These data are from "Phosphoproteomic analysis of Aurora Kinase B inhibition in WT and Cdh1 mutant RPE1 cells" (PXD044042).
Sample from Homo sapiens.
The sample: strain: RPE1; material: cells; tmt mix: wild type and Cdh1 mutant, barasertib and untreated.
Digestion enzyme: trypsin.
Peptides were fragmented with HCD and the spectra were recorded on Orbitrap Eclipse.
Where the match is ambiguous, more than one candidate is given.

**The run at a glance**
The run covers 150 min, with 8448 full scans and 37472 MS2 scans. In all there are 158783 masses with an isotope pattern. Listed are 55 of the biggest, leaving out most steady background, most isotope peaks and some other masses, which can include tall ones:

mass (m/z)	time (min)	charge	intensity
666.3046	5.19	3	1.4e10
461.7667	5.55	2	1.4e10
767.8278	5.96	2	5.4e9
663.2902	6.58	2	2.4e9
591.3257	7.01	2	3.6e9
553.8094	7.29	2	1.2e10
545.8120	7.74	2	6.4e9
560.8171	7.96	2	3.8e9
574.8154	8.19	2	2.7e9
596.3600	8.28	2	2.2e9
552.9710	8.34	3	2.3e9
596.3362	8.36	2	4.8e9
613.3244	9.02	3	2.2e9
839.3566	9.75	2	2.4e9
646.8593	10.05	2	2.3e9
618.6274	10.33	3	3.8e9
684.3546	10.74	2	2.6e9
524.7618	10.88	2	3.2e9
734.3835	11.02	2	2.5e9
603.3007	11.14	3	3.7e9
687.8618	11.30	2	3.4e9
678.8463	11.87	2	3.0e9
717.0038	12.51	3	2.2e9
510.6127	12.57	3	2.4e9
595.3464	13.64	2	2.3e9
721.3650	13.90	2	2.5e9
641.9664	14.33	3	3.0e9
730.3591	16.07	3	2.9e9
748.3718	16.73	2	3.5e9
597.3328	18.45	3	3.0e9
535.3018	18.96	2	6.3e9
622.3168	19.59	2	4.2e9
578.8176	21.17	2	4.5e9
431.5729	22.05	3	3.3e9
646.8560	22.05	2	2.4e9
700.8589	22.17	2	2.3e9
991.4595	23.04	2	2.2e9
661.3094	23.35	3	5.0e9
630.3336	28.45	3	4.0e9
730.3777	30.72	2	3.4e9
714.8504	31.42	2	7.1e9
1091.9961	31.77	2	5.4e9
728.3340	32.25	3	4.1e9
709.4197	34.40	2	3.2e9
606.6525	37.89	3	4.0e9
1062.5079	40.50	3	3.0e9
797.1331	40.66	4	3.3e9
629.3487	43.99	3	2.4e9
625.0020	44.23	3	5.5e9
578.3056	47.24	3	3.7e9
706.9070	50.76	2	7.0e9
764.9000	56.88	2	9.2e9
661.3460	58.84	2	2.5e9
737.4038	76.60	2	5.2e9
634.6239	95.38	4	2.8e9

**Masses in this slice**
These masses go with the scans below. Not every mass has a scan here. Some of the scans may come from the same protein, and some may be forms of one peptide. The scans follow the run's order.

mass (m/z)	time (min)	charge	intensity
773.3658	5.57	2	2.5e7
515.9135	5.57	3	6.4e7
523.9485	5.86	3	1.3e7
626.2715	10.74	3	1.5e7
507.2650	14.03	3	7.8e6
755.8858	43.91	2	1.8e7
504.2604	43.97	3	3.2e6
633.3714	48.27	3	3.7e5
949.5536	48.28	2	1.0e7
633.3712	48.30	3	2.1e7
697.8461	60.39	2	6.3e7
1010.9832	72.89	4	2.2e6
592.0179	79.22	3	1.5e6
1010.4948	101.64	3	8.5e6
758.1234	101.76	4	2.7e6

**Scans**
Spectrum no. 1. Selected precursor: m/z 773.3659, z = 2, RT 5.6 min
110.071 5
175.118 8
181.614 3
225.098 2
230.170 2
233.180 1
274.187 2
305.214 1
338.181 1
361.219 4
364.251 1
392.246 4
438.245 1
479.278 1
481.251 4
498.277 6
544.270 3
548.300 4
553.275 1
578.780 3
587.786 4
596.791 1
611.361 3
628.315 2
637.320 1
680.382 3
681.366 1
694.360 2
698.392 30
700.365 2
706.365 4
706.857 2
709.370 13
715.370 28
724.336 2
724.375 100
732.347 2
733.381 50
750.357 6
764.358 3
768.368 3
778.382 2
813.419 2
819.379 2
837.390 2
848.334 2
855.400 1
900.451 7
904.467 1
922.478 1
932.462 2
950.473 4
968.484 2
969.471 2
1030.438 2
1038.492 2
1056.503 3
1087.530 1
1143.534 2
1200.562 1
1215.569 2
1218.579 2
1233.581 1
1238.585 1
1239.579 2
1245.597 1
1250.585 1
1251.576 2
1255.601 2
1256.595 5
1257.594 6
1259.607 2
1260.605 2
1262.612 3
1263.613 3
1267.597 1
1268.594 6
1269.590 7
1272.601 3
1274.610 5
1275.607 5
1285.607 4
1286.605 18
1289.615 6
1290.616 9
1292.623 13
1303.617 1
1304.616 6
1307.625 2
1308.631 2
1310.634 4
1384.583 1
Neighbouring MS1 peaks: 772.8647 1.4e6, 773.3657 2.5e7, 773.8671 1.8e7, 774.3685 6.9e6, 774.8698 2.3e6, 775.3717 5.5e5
Top candidate: (+304.21)-SSS(+79.97)SDSIHSVR
Est. probability: 95%
Annotated peaks:
- 110.071: Imm-H
- 175.118: y1
- 225.098: int HS
- 274.187: y2
- 305.214: intact tag
- 338.181: int SIH
- 361.219: y3
- 364.251: a1
- 392.246: b1
- 479.278: b2
- 481.251: y4-NH3
- 498.277: y4
- 544.270: b8-H3PO4²⁺
- 548.300: b3-H3PO4
- 587.786: b9-H3PO4²⁺
- 611.361: y5
- 637.320: b10-H3PO4²⁺
- 680.382: y6-H2O
- 681.366: y6-NH3
- 698.392: y6
- 724.375: p-H3PO4²⁺
- 750.357: b5-H3PO4
- 764.358: p-H2O²⁺
- 813.419: y7
- 837.390: b6-H3PO4
- 848.334: b5
- 900.451: y8
- 950.473: b7-H3PO4
- 969.471: y9-H3PO4
- 1030.438: b7-H2O
- 1056.503: y10-H3PO4
- 1087.530: b8-H3PO4

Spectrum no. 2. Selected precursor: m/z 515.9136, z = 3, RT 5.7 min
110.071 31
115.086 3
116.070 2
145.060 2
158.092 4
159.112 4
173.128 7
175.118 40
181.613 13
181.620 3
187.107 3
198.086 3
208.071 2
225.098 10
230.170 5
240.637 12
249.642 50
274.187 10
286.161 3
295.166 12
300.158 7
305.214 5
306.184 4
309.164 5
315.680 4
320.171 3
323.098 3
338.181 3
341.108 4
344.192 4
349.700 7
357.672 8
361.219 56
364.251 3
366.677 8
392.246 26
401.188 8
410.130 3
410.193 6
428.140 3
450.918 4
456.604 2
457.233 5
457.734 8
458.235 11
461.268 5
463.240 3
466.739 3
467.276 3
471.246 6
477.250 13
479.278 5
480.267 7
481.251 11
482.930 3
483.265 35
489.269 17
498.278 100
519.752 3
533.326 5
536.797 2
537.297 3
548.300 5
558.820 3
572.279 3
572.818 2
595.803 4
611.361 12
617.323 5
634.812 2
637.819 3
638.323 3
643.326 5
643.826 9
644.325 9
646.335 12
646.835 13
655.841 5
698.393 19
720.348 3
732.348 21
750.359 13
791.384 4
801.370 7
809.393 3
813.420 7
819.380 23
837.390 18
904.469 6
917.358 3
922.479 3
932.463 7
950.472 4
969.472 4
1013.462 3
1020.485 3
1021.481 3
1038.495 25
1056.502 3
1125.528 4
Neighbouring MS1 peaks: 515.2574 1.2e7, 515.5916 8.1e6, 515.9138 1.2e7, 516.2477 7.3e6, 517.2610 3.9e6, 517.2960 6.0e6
Same neutral mass as scan 1, in a different charge state and at about the same time. A modification may sit on another residue here, which would move the fragments between the two sites. The peaks in common include scan 1's b2, y1, y2, y3, y4, y5, y6 and y7.
Top candidate: (+304.21)-SSSS(+79.97)DSIHSVR
Est. probability: 60%
Close rivals: (+304.21)-SSS(+79.97)SDSIHSVR, probability 40%
Annotated peaks for the first candidate:
- 110.071: Imm-H
- 158.092: y1-NH3
- 159.112: int SV-CO
- 175.118: y1
- 187.107: int SV
- 225.098: int HS
- 240.637: y4-H2O²⁺
- 249.642: y4²⁺
- 274.187: y2
- 305.214: intact tag
- 306.184: y5²⁺
- 320.171: int SIH-H2O
- 338.181: int SIH
- 344.192: y3-NH3
- 349.700: y6²⁺
- 361.219: y3
- 364.251: a1
- 392.246: b1
- 461.268: b2-H2O
- 479.278: b2
- 480.267: y4-H2O
- 481.251: y4-NH3
- 498.278: y4
- 548.300: b3-H2O
- 611.361: y5
- 698.393: y6
- 750.359: b5-H3PO4
- 813.420: y7
- 837.390: b6-H3PO4
- 917.358: b6-H2O
- 950.472: b7-H3PO4
- 969.472: y9-H3PO4
- 1056.502: y10-H3PO4

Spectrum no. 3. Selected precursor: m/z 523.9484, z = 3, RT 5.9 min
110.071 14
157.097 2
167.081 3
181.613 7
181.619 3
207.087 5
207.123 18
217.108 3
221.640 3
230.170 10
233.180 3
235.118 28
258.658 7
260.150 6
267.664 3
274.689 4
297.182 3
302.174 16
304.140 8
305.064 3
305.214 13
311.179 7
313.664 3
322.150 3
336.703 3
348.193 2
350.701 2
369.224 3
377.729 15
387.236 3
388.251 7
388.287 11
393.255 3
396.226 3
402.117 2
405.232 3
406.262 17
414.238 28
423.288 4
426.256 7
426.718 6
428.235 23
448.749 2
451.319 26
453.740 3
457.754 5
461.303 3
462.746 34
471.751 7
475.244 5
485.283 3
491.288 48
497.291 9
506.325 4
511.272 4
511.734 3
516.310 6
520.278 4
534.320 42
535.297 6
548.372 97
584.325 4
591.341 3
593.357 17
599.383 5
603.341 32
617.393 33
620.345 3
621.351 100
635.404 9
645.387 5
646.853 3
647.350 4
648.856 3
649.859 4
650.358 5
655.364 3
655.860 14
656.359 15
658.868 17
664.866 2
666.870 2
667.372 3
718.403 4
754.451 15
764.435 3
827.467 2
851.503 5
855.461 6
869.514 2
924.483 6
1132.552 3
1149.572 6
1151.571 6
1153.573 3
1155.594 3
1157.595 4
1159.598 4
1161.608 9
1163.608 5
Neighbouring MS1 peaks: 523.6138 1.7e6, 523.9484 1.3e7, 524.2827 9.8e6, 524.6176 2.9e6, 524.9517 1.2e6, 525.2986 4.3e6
Top candidate: (+304.21)-TQSPHS(+79.97)PK(+304.21)
Est. probability: 99%
Annotated peaks:
- 110.071: Imm-H
- 207.123: int PH-CO
- 235.118: int PH
- 274.689: y2²⁺
- 304.140: int SPH-H2O
- 305.064: int HS(+79.97)
- 305.214: intact tag
- 322.150: int SPH
- 377.729: y4-H3PO4²⁺
- 402.117: int PHS(+79.97)
- 406.262: b1
- 426.256: y5-H3PO4²⁺
- 426.718: y4²⁺
- 428.235: b5²⁺
- 451.319: y1
- 462.746: b6-H3PO4²⁺
- 475.244: y5²⁺
- 491.288: p-H3PO4³⁺
- 506.325: a2
- 511.272: b7-H3PO4²⁺
- 511.734: b6²⁺
- 516.310: b2-H2O
- 534.320: b2
- 548.372: y2
- 593.357: a3
- 603.341: b3-H2O
- 617.393: y3-H3PO4
- 621.351: b3
- 718.403: b4
- 754.451: y4-H3PO4
- 827.467: a5
- 851.503: y5-H3PO4
- 855.461: b5
- 924.483: b6-H3PO4

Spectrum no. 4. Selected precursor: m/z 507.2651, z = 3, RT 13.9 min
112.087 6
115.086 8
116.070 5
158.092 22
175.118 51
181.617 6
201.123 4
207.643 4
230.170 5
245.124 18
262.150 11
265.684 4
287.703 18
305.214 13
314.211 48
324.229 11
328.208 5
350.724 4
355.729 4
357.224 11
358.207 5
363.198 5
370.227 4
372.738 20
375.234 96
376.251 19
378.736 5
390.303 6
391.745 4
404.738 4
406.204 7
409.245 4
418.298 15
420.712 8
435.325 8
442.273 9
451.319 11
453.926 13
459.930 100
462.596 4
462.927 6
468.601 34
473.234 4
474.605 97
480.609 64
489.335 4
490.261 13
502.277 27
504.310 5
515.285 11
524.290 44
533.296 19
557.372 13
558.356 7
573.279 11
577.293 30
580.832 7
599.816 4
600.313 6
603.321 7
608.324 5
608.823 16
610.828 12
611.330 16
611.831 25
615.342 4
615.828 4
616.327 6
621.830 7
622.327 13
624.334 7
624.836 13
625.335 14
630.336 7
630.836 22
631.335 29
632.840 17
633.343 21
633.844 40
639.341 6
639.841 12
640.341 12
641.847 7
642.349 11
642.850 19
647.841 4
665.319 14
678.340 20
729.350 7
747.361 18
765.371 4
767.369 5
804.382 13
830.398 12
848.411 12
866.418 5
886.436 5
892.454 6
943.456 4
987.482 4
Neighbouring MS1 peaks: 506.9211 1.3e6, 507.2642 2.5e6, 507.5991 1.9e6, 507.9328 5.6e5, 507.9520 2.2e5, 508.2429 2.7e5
Top candidate: (+304.21)-LRTS(+79.97)TSDLSR
Est. probability: 50%
Close rivals: (+304.21)-LRT(+79.97)STSDLSR, probability 50%
Annotated peaks for the first candidate:
- 112.087: Imm-R-NH3
- 158.092: y1-NH3
- 175.118: y1
- 245.124: y2-NH3
- 262.150: y2
- 287.703: b2²⁺
- 305.214: intact tag
- 357.224: y3-H2O
- 358.207: y3-NH3
- 372.738: b4-H3PO4²⁺
- 375.234: y3
- 390.303: a1
- 418.298: b1
- 473.234: y4-NH3
- 474.605: p-H3PO4³⁺
- 490.261: y4
- 524.290: b7-H3PO4²⁺
- 557.372: b2-NH3
- 573.279: b7²⁺
- 577.293: y5
- 580.832: b8-H3PO4²⁺
- 678.340: y6
- 747.361: y7-H3PO4
- 848.411: y8-H3PO4

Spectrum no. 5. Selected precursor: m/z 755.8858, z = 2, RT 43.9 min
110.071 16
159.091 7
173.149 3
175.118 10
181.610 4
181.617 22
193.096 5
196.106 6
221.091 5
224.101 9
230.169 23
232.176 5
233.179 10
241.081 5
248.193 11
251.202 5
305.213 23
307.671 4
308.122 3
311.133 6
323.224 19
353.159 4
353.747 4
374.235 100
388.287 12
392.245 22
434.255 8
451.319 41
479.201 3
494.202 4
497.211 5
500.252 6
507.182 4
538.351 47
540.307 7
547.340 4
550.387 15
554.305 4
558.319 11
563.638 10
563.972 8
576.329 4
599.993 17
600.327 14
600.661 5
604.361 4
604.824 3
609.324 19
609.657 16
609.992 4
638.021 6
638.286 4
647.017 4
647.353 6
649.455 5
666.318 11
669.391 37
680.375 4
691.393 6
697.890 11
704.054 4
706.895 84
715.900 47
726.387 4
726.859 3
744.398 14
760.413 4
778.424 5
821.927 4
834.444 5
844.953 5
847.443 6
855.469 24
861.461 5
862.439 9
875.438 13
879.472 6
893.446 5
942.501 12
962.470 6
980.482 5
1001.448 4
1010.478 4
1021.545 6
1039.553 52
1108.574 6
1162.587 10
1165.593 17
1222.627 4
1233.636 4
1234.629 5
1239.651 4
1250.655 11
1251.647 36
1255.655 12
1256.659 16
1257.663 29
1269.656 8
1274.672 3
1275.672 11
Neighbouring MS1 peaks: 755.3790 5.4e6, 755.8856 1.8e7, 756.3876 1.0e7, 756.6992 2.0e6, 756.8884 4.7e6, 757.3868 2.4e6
Top candidate: (+304.21)-S(+79.97)PSWMSK(+304.21)
Est. probability: 99%
Annotated peaks:
- 159.091: Imm-W
- 305.213: intact tag
- 451.319: y1
- 538.351: y2
- 558.319: b3-H3PO4
- 638.286: b3-H2O
- 669.391: y3
- 706.895: p-H3PO4²⁺
- 744.398: b4-H3PO4
- 855.469: y4
- 875.438: b5-H3PO4
- 942.501: y5
- 962.470: b6-H3PO4
- 1021.545: y6-H2O
- 1039.553: y6

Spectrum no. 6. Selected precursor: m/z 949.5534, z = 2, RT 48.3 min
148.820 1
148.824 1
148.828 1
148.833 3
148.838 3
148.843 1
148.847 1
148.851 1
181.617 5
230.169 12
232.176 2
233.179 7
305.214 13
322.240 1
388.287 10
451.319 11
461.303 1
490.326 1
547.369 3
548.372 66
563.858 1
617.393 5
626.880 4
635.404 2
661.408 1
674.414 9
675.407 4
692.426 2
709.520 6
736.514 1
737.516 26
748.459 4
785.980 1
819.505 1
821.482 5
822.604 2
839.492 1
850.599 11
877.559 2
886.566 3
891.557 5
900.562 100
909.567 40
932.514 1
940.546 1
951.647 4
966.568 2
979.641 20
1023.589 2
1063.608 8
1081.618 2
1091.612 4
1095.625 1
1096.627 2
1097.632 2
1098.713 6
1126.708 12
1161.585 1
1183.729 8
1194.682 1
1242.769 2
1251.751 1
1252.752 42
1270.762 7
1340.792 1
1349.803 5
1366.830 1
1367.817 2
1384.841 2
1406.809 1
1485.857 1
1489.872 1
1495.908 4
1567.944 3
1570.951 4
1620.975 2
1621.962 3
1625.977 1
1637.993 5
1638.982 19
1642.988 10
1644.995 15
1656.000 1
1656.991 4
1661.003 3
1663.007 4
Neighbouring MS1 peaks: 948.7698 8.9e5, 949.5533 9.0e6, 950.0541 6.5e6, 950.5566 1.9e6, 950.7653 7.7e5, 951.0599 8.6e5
Top candidate: (+304.21)-K(+304.21)LEFGS(+79.97)PK(+304.21)
Est. probability: 99%
Annotated peaks:
- 305.214: intact tag
- 451.319: y1
- 548.372: y2
- 563.858: b4²⁺
- 617.393: y3-H3PO4
- 626.880: b6-H3PO4²⁺
- 674.414: y4-H3PO4
- 675.407: b7-H3PO4²⁺
- 709.520: a1
- 737.516: b1
- 821.482: y5-H3PO4
- 822.604: a2
- 850.599: b2
- 900.562: p-H3PO4²⁺
- 940.546: p-H2O²⁺
- 951.647: a3
- 979.641: b3
- 1063.608: y7-H3PO4
- 1098.713: a4
- 1126.708: b4
- 1161.585: y7
- 1183.729: b5
- 1252.752: b6-H3PO4
- 1349.803: b7-H3PO4

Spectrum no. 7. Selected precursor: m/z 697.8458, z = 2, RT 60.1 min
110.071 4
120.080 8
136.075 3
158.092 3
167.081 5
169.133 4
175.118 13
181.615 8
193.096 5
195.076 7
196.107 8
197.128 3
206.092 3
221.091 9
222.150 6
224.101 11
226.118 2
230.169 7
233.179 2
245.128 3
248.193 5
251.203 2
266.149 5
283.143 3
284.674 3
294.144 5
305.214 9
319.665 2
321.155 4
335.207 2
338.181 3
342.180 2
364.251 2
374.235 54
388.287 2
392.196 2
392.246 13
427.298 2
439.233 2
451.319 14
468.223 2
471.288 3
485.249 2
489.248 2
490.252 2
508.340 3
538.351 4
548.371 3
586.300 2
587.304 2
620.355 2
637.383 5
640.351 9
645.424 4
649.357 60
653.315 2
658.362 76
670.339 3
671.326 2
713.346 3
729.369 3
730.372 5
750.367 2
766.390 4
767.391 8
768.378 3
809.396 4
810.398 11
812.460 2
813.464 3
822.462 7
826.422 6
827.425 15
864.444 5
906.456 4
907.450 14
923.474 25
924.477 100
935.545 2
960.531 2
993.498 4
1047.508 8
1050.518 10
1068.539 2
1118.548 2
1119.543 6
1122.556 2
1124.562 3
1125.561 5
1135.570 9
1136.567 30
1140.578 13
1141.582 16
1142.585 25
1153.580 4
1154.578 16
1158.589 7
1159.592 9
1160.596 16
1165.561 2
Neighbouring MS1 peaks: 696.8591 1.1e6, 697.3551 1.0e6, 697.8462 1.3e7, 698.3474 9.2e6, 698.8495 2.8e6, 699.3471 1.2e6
Top candidate: (+304.21)-S(+79.97)PPPFFYR
Est. probability: 90%
Annotated peaks:
- 120.080: Imm-F
- 136.075: Imm-Y
- 158.092: y1-NH3
- 175.118: y1
- 305.214: intact tag
- 321.155: y2-NH3
- 338.181: y2
- 468.223: y3-NH3
- 471.288: b2-H3PO4
- 485.249: y3
- 729.369: y5
- 809.396: y6-NH3
- 812.460: b5-H3PO4
- 826.422: y6
- 906.456: y7-NH3
- 923.474: y7

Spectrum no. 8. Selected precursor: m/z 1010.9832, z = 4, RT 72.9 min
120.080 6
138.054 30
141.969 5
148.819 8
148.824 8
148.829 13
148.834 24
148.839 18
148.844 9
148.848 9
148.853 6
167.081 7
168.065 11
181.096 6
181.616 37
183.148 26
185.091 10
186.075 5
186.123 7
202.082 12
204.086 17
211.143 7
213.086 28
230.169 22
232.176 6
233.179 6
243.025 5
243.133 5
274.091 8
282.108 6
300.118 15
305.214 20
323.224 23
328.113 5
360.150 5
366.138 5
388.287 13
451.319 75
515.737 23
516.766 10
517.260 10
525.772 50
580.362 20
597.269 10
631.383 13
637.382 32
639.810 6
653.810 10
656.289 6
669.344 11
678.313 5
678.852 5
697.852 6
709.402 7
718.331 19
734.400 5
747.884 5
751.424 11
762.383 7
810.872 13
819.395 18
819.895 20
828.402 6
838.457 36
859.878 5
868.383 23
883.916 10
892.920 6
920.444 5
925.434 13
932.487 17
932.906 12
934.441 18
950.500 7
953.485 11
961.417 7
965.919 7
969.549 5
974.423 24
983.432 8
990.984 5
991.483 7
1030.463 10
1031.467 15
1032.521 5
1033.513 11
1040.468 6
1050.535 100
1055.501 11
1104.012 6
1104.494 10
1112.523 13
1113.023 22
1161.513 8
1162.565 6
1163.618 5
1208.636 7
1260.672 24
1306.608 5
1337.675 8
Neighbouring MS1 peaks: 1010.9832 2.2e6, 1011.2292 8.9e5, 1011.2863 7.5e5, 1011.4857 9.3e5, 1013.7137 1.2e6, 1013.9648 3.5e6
Top candidate: (+304.21)-TRS(+79.97)WDYIEGQDETLENVNSGTPIPDSNGEK(+304.21) at M+1
Est. probability: 75%
Close rivals: (+304.21)-T(+79.97)RSWDYIEGQDETLENVNSGTPIPDSNGEK(+304.21) at M+1, probability 25%
Annotated peaks for the first candidate:
- 183.148: int PI-CO
- 185.091: int PD-CO
- 202.082: int NS
- 211.143: int PI
- 213.086: int PD
- 243.133: int IE
- 282.108: int PDS-H2O
- 300.118: int PDS
- 305.214: intact tag
- 360.150: int NSGT
- 451.319: y1
- 515.737: b5²⁺
- 516.766: y7-H2O²⁺
- 517.260: y7-NH3²⁺
- 525.772: y7²⁺
- 580.362: y2
- 597.269: b6²⁺
- 631.383: b3-H3PO4
- 637.382: y3
- 653.810: b7²⁺
- 669.344: b8-H3PO4²⁺
- 697.852: b9-H3PO4²⁺
- 718.331: b8²⁺
- 734.400: y4-NH3
- 751.424: y4
- 810.872: b10²⁺
- 819.395: b11-H3PO4²⁺
- 819.895: b11-H3PO4²⁺+i
- 838.457: y5
- 859.878: b11-NH3²⁺
- 868.383: b11²⁺
- 883.916: b12-H3PO4²⁺
- 932.487: b5-H3PO4
- 932.906: b12²⁺
- 934.441: b13-H3PO4²⁺
- 953.485: y6
- 974.423: b13-H2O²⁺
- 983.432: b13²⁺
- 990.984: b14-H3PO4²⁺
- 991.483: b14-H3PO4²⁺+i
- 1030.463: b5
- 1031.467: b14-NH3²⁺
- 1032.521: y7-H2O
- 1033.513: y7-NH3
- 1050.535: y7
- 1055.501: b15-H3PO4²⁺
- 1104.494: b15²⁺
- 1112.523: b16-H3PO4²⁺
- 1113.023: b16-H3PO4²⁺+i
- 1161.513: b16²⁺
- 1163.618: y8
- 1208.636: b7-H3PO4
- 1260.672: y9
- 1306.608: b7
- 1337.675: b8-H3PO4

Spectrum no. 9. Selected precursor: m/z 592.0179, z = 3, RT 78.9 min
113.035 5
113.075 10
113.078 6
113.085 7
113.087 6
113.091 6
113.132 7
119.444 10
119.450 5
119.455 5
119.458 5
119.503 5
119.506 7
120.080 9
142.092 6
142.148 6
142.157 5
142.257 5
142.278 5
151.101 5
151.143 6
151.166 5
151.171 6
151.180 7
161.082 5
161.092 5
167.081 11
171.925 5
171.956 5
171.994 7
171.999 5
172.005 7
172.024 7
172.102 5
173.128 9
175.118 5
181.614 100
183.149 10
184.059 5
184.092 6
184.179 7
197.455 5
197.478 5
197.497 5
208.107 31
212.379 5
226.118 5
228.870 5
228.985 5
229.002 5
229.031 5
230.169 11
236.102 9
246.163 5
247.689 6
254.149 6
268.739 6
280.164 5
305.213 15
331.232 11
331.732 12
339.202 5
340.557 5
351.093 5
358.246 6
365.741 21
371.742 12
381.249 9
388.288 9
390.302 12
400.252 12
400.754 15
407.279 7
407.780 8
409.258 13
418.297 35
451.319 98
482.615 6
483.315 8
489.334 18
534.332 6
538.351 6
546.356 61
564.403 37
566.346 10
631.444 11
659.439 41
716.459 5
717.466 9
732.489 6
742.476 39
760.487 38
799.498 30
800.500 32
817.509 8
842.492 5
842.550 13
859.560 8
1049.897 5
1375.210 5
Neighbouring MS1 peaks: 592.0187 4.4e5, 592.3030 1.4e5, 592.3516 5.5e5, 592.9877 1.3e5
Top candidate: (+304.21)-LAGLTVSS(+79.97)PLK(+304.21)
Est. probability: 98%
Annotated peaks:
- 305.213: intact tag
- 331.232: y3²⁺
- 365.741: y4-H3PO4²⁺
- 390.302: a1
- 409.258: y5-H3PO4²⁺
- 418.297: b1
- 451.319: y1
- 489.334: b2
- 546.356: b3
- 564.403: y2
- 631.444: a4
- 659.439: b4
- 732.489: a5
- 742.476: b5-H2O
- 760.487: b5
- 817.509: y5-H3PO4
- 859.560: b6

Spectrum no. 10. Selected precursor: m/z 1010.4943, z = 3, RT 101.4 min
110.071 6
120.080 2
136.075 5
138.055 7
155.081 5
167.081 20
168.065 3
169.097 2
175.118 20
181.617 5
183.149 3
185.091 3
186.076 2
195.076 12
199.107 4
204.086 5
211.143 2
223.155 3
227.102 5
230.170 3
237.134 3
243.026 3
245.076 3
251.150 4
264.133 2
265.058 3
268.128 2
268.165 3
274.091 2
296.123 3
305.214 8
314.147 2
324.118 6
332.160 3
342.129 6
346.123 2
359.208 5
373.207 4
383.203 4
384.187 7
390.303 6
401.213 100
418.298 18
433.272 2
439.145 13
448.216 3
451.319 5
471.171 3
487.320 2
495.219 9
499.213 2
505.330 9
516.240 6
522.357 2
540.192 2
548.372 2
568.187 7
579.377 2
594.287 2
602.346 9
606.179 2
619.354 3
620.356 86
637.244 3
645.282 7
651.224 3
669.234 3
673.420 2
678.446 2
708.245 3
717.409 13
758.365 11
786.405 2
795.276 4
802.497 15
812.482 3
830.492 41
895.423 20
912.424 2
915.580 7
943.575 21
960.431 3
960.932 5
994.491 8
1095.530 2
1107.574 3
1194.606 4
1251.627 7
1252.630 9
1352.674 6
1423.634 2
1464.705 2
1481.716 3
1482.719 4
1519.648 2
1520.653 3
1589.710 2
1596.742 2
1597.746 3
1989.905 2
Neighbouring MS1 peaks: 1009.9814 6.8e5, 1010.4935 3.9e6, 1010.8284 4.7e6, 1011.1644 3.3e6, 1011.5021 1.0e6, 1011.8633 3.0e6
Top candidate: (+304.21)-LSDPLLPS(+79.97)PEDETGSLVHLEDPER
Est. probability: 99%
Annotated peaks:
- 110.071: Imm-H
- 175.118: y1
- 183.149: int PL-CO
- 199.107: int PE-CO
- 211.143: int PL
- 223.155: int HL-CO
- 227.102: int PE
- 237.134: int VH
- 245.076: int ED
- 251.150: int HL
- 265.058: int PS(+79.97)
- 305.214: intact tag
- 324.118: int PED-H2O
- 342.129: int PED
- 346.123: int DET
- 383.203: y3-H2O
- 384.187: y3-NH3
- 390.303: a1
- 401.213: y3
- 418.298: b1
- 448.216: y7²⁺
- 471.171: int PEDE
- 487.320: b2-H2O
- 495.219: int HLED
- 499.213: y4-NH3
- 505.330: b2
- 516.240: y4
- 602.346: b3-H2O
- 606.179: int PS(+79.97)PED
- 620.356: b3
- 645.282: y5
- 717.409: b4
- 758.365: y6
- 802.497: a5
- 812.482: b5-H2O
- 830.492: b5
- 895.423: y7
- 915.580: a6
- 943.575: b6
- 994.491: y8
- 1107.574: y9
- 1194.606: y10
- 1251.627: y11
- 1252.630: y11+i
- 1352.674: y12
- 1481.716: y13
- 1482.719: y13+i
- 1596.742: y14
- 1597.746: y14+i

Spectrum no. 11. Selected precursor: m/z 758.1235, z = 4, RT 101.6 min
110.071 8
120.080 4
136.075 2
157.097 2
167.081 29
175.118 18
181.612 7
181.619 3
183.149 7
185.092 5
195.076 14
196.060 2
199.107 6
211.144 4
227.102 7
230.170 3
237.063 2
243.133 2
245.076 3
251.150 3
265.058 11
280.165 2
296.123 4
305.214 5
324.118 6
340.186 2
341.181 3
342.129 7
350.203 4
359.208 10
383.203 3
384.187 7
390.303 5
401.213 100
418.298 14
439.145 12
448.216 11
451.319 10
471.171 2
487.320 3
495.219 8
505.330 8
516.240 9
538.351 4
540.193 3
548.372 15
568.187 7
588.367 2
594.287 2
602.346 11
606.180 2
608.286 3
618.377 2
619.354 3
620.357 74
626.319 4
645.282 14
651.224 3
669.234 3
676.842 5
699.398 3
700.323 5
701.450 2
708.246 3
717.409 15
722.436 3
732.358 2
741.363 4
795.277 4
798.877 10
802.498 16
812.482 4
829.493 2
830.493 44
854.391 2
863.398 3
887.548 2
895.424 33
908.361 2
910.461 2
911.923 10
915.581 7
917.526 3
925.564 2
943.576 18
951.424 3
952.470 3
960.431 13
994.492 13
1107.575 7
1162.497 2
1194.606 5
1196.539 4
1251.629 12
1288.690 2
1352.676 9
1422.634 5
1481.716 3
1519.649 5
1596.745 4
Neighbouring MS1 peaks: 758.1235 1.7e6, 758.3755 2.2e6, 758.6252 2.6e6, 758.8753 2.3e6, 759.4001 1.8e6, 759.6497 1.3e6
The same neutral mass as scan 10, at another charge and at about the same time. The peaks in common include scan 10's y7²⁺, y8, y9, y10, y11, y12, y13 and y14.
Top candidate: (+304.21)-LSDPLLPS(+79.97)PEDETGSLVHLEDPER
Est. probability: 99%
Annotated peaks:
- 110.071: Imm-H
- 175.118: y1
- 183.149: int PL-CO
- 199.107: int PE-CO
- 211.144: int PL
- 227.102: int PE
- 237.063: int PS(+79.97)-CO
- 243.133: int LE
- 245.076: int ED
- 251.150: int HL
- 265.058: int PS(+79.97)
- 305.214: intact tag
- 324.118: int PED-H2O
- 342.129: int PED
- 383.203: y3-H2O
- 384.187: y3-NH3
- 390.303: a1
- 401.213: y3
- 418.298: b1
- 448.216: y7²⁺
- 471.171: int PEDE
- 487.320: b2-H2O
- 495.219: int HLED
- 505.330: b2
- 516.240: y4
- 602.346: b3-H2O
- 606.180: int PS(+79.97)PED
- 608.286: y16³⁺
- 620.357: b3
- 626.319: y11²⁺
- 645.282: y5
- 676.842: y12²⁺
- 699.398: b4-H2O
- 717.409: b4
- 732.358: y13-H2O²⁺
- 741.363: y13²⁺
- 798.877: y14²⁺
- 802.498: a5
- 812.482: b5-H2O
- 830.493: b5
- 854.391: y15-H2O²⁺
- 863.398: y15²⁺
- 895.424: y7
- 911.923: y16²⁺
- 915.581: a6
- 925.564: b6-H2O
- 943.576: b6
- 994.492: y8
- 1107.575: y9
- 1194.606: y10
- 1251.629: y11
- 1352.676: y12
- 1481.716: y13
- 1596.745: y14

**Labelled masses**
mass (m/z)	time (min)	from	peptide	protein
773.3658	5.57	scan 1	(+304.21)-SSS(+79.97)SDSIHSVR	SSH1
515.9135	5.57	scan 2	(+304.21)-SSSS(+79.97)DSIHSVR (site uncertain)	SSH1
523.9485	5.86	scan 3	(+304.21)-TQSPHS(+79.97)PK(+304.21)	ARHGAP21
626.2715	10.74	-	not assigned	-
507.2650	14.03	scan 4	(+304.21)-LRTS(+79.97)TSDLSR (site uncertain)	ARHGAP21
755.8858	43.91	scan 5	(+304.21)-S(+79.97)PSWMSK(+304.21)	SSH1
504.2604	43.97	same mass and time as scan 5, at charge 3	(+304.21)-S(+79.97)PSWMSK(+304.21)	SSH1
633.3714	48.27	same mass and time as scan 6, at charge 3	(+304.21)-K(+304.21)LEFGS(+79.97)PK(+304.21)	SSH1
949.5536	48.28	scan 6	(+304.21)-K(+304.21)LEFGS(+79.97)PK(+304.21)	SSH1
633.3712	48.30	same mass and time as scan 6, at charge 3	(+304.21)-K(+304.21)LEFGS(+79.97)PK(+304.21)	SSH1
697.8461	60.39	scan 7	(+304.21)-S(+79.97)PPPFFYR	SSH1
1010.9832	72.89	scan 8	(+304.21)-TRS(+79.97)WDYIEGQDETLENVNSGTPIPDSNGEK(+304.21) at M+1 (site uncertain)	ARHGAP21
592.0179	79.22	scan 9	(+304.21)-LAGLTVSS(+79.97)PLK(+304.21)	SSH1
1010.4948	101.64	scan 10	(+304.21)-LSDPLLPS(+79.97)PEDETGSLVHLEDPER	SSH1
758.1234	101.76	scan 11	(+304.21)-LSDPLLPS(+79.97)PEDETGSLVHLEDPER	SSH1

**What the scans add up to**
- Scans 1, 2, 5, 6, 7, 9, 10 and 11: 6 peptides of Protein phosphatase Slingshot homolog 1 (SSH1, Q8WYL5). These scans cover residues 514-537, 571-578, 897-904, 935-945, 964-974 and 1042-1048 of its 1049 residues.
- Scans 3, 4 and 8: 3 peptides of Rho GTPase-activating protein 21 (ARHGAP21, Q5T5U3). These scans cover residues 493-522, 1094-1101 and 1858-1867 of its 1958 residues.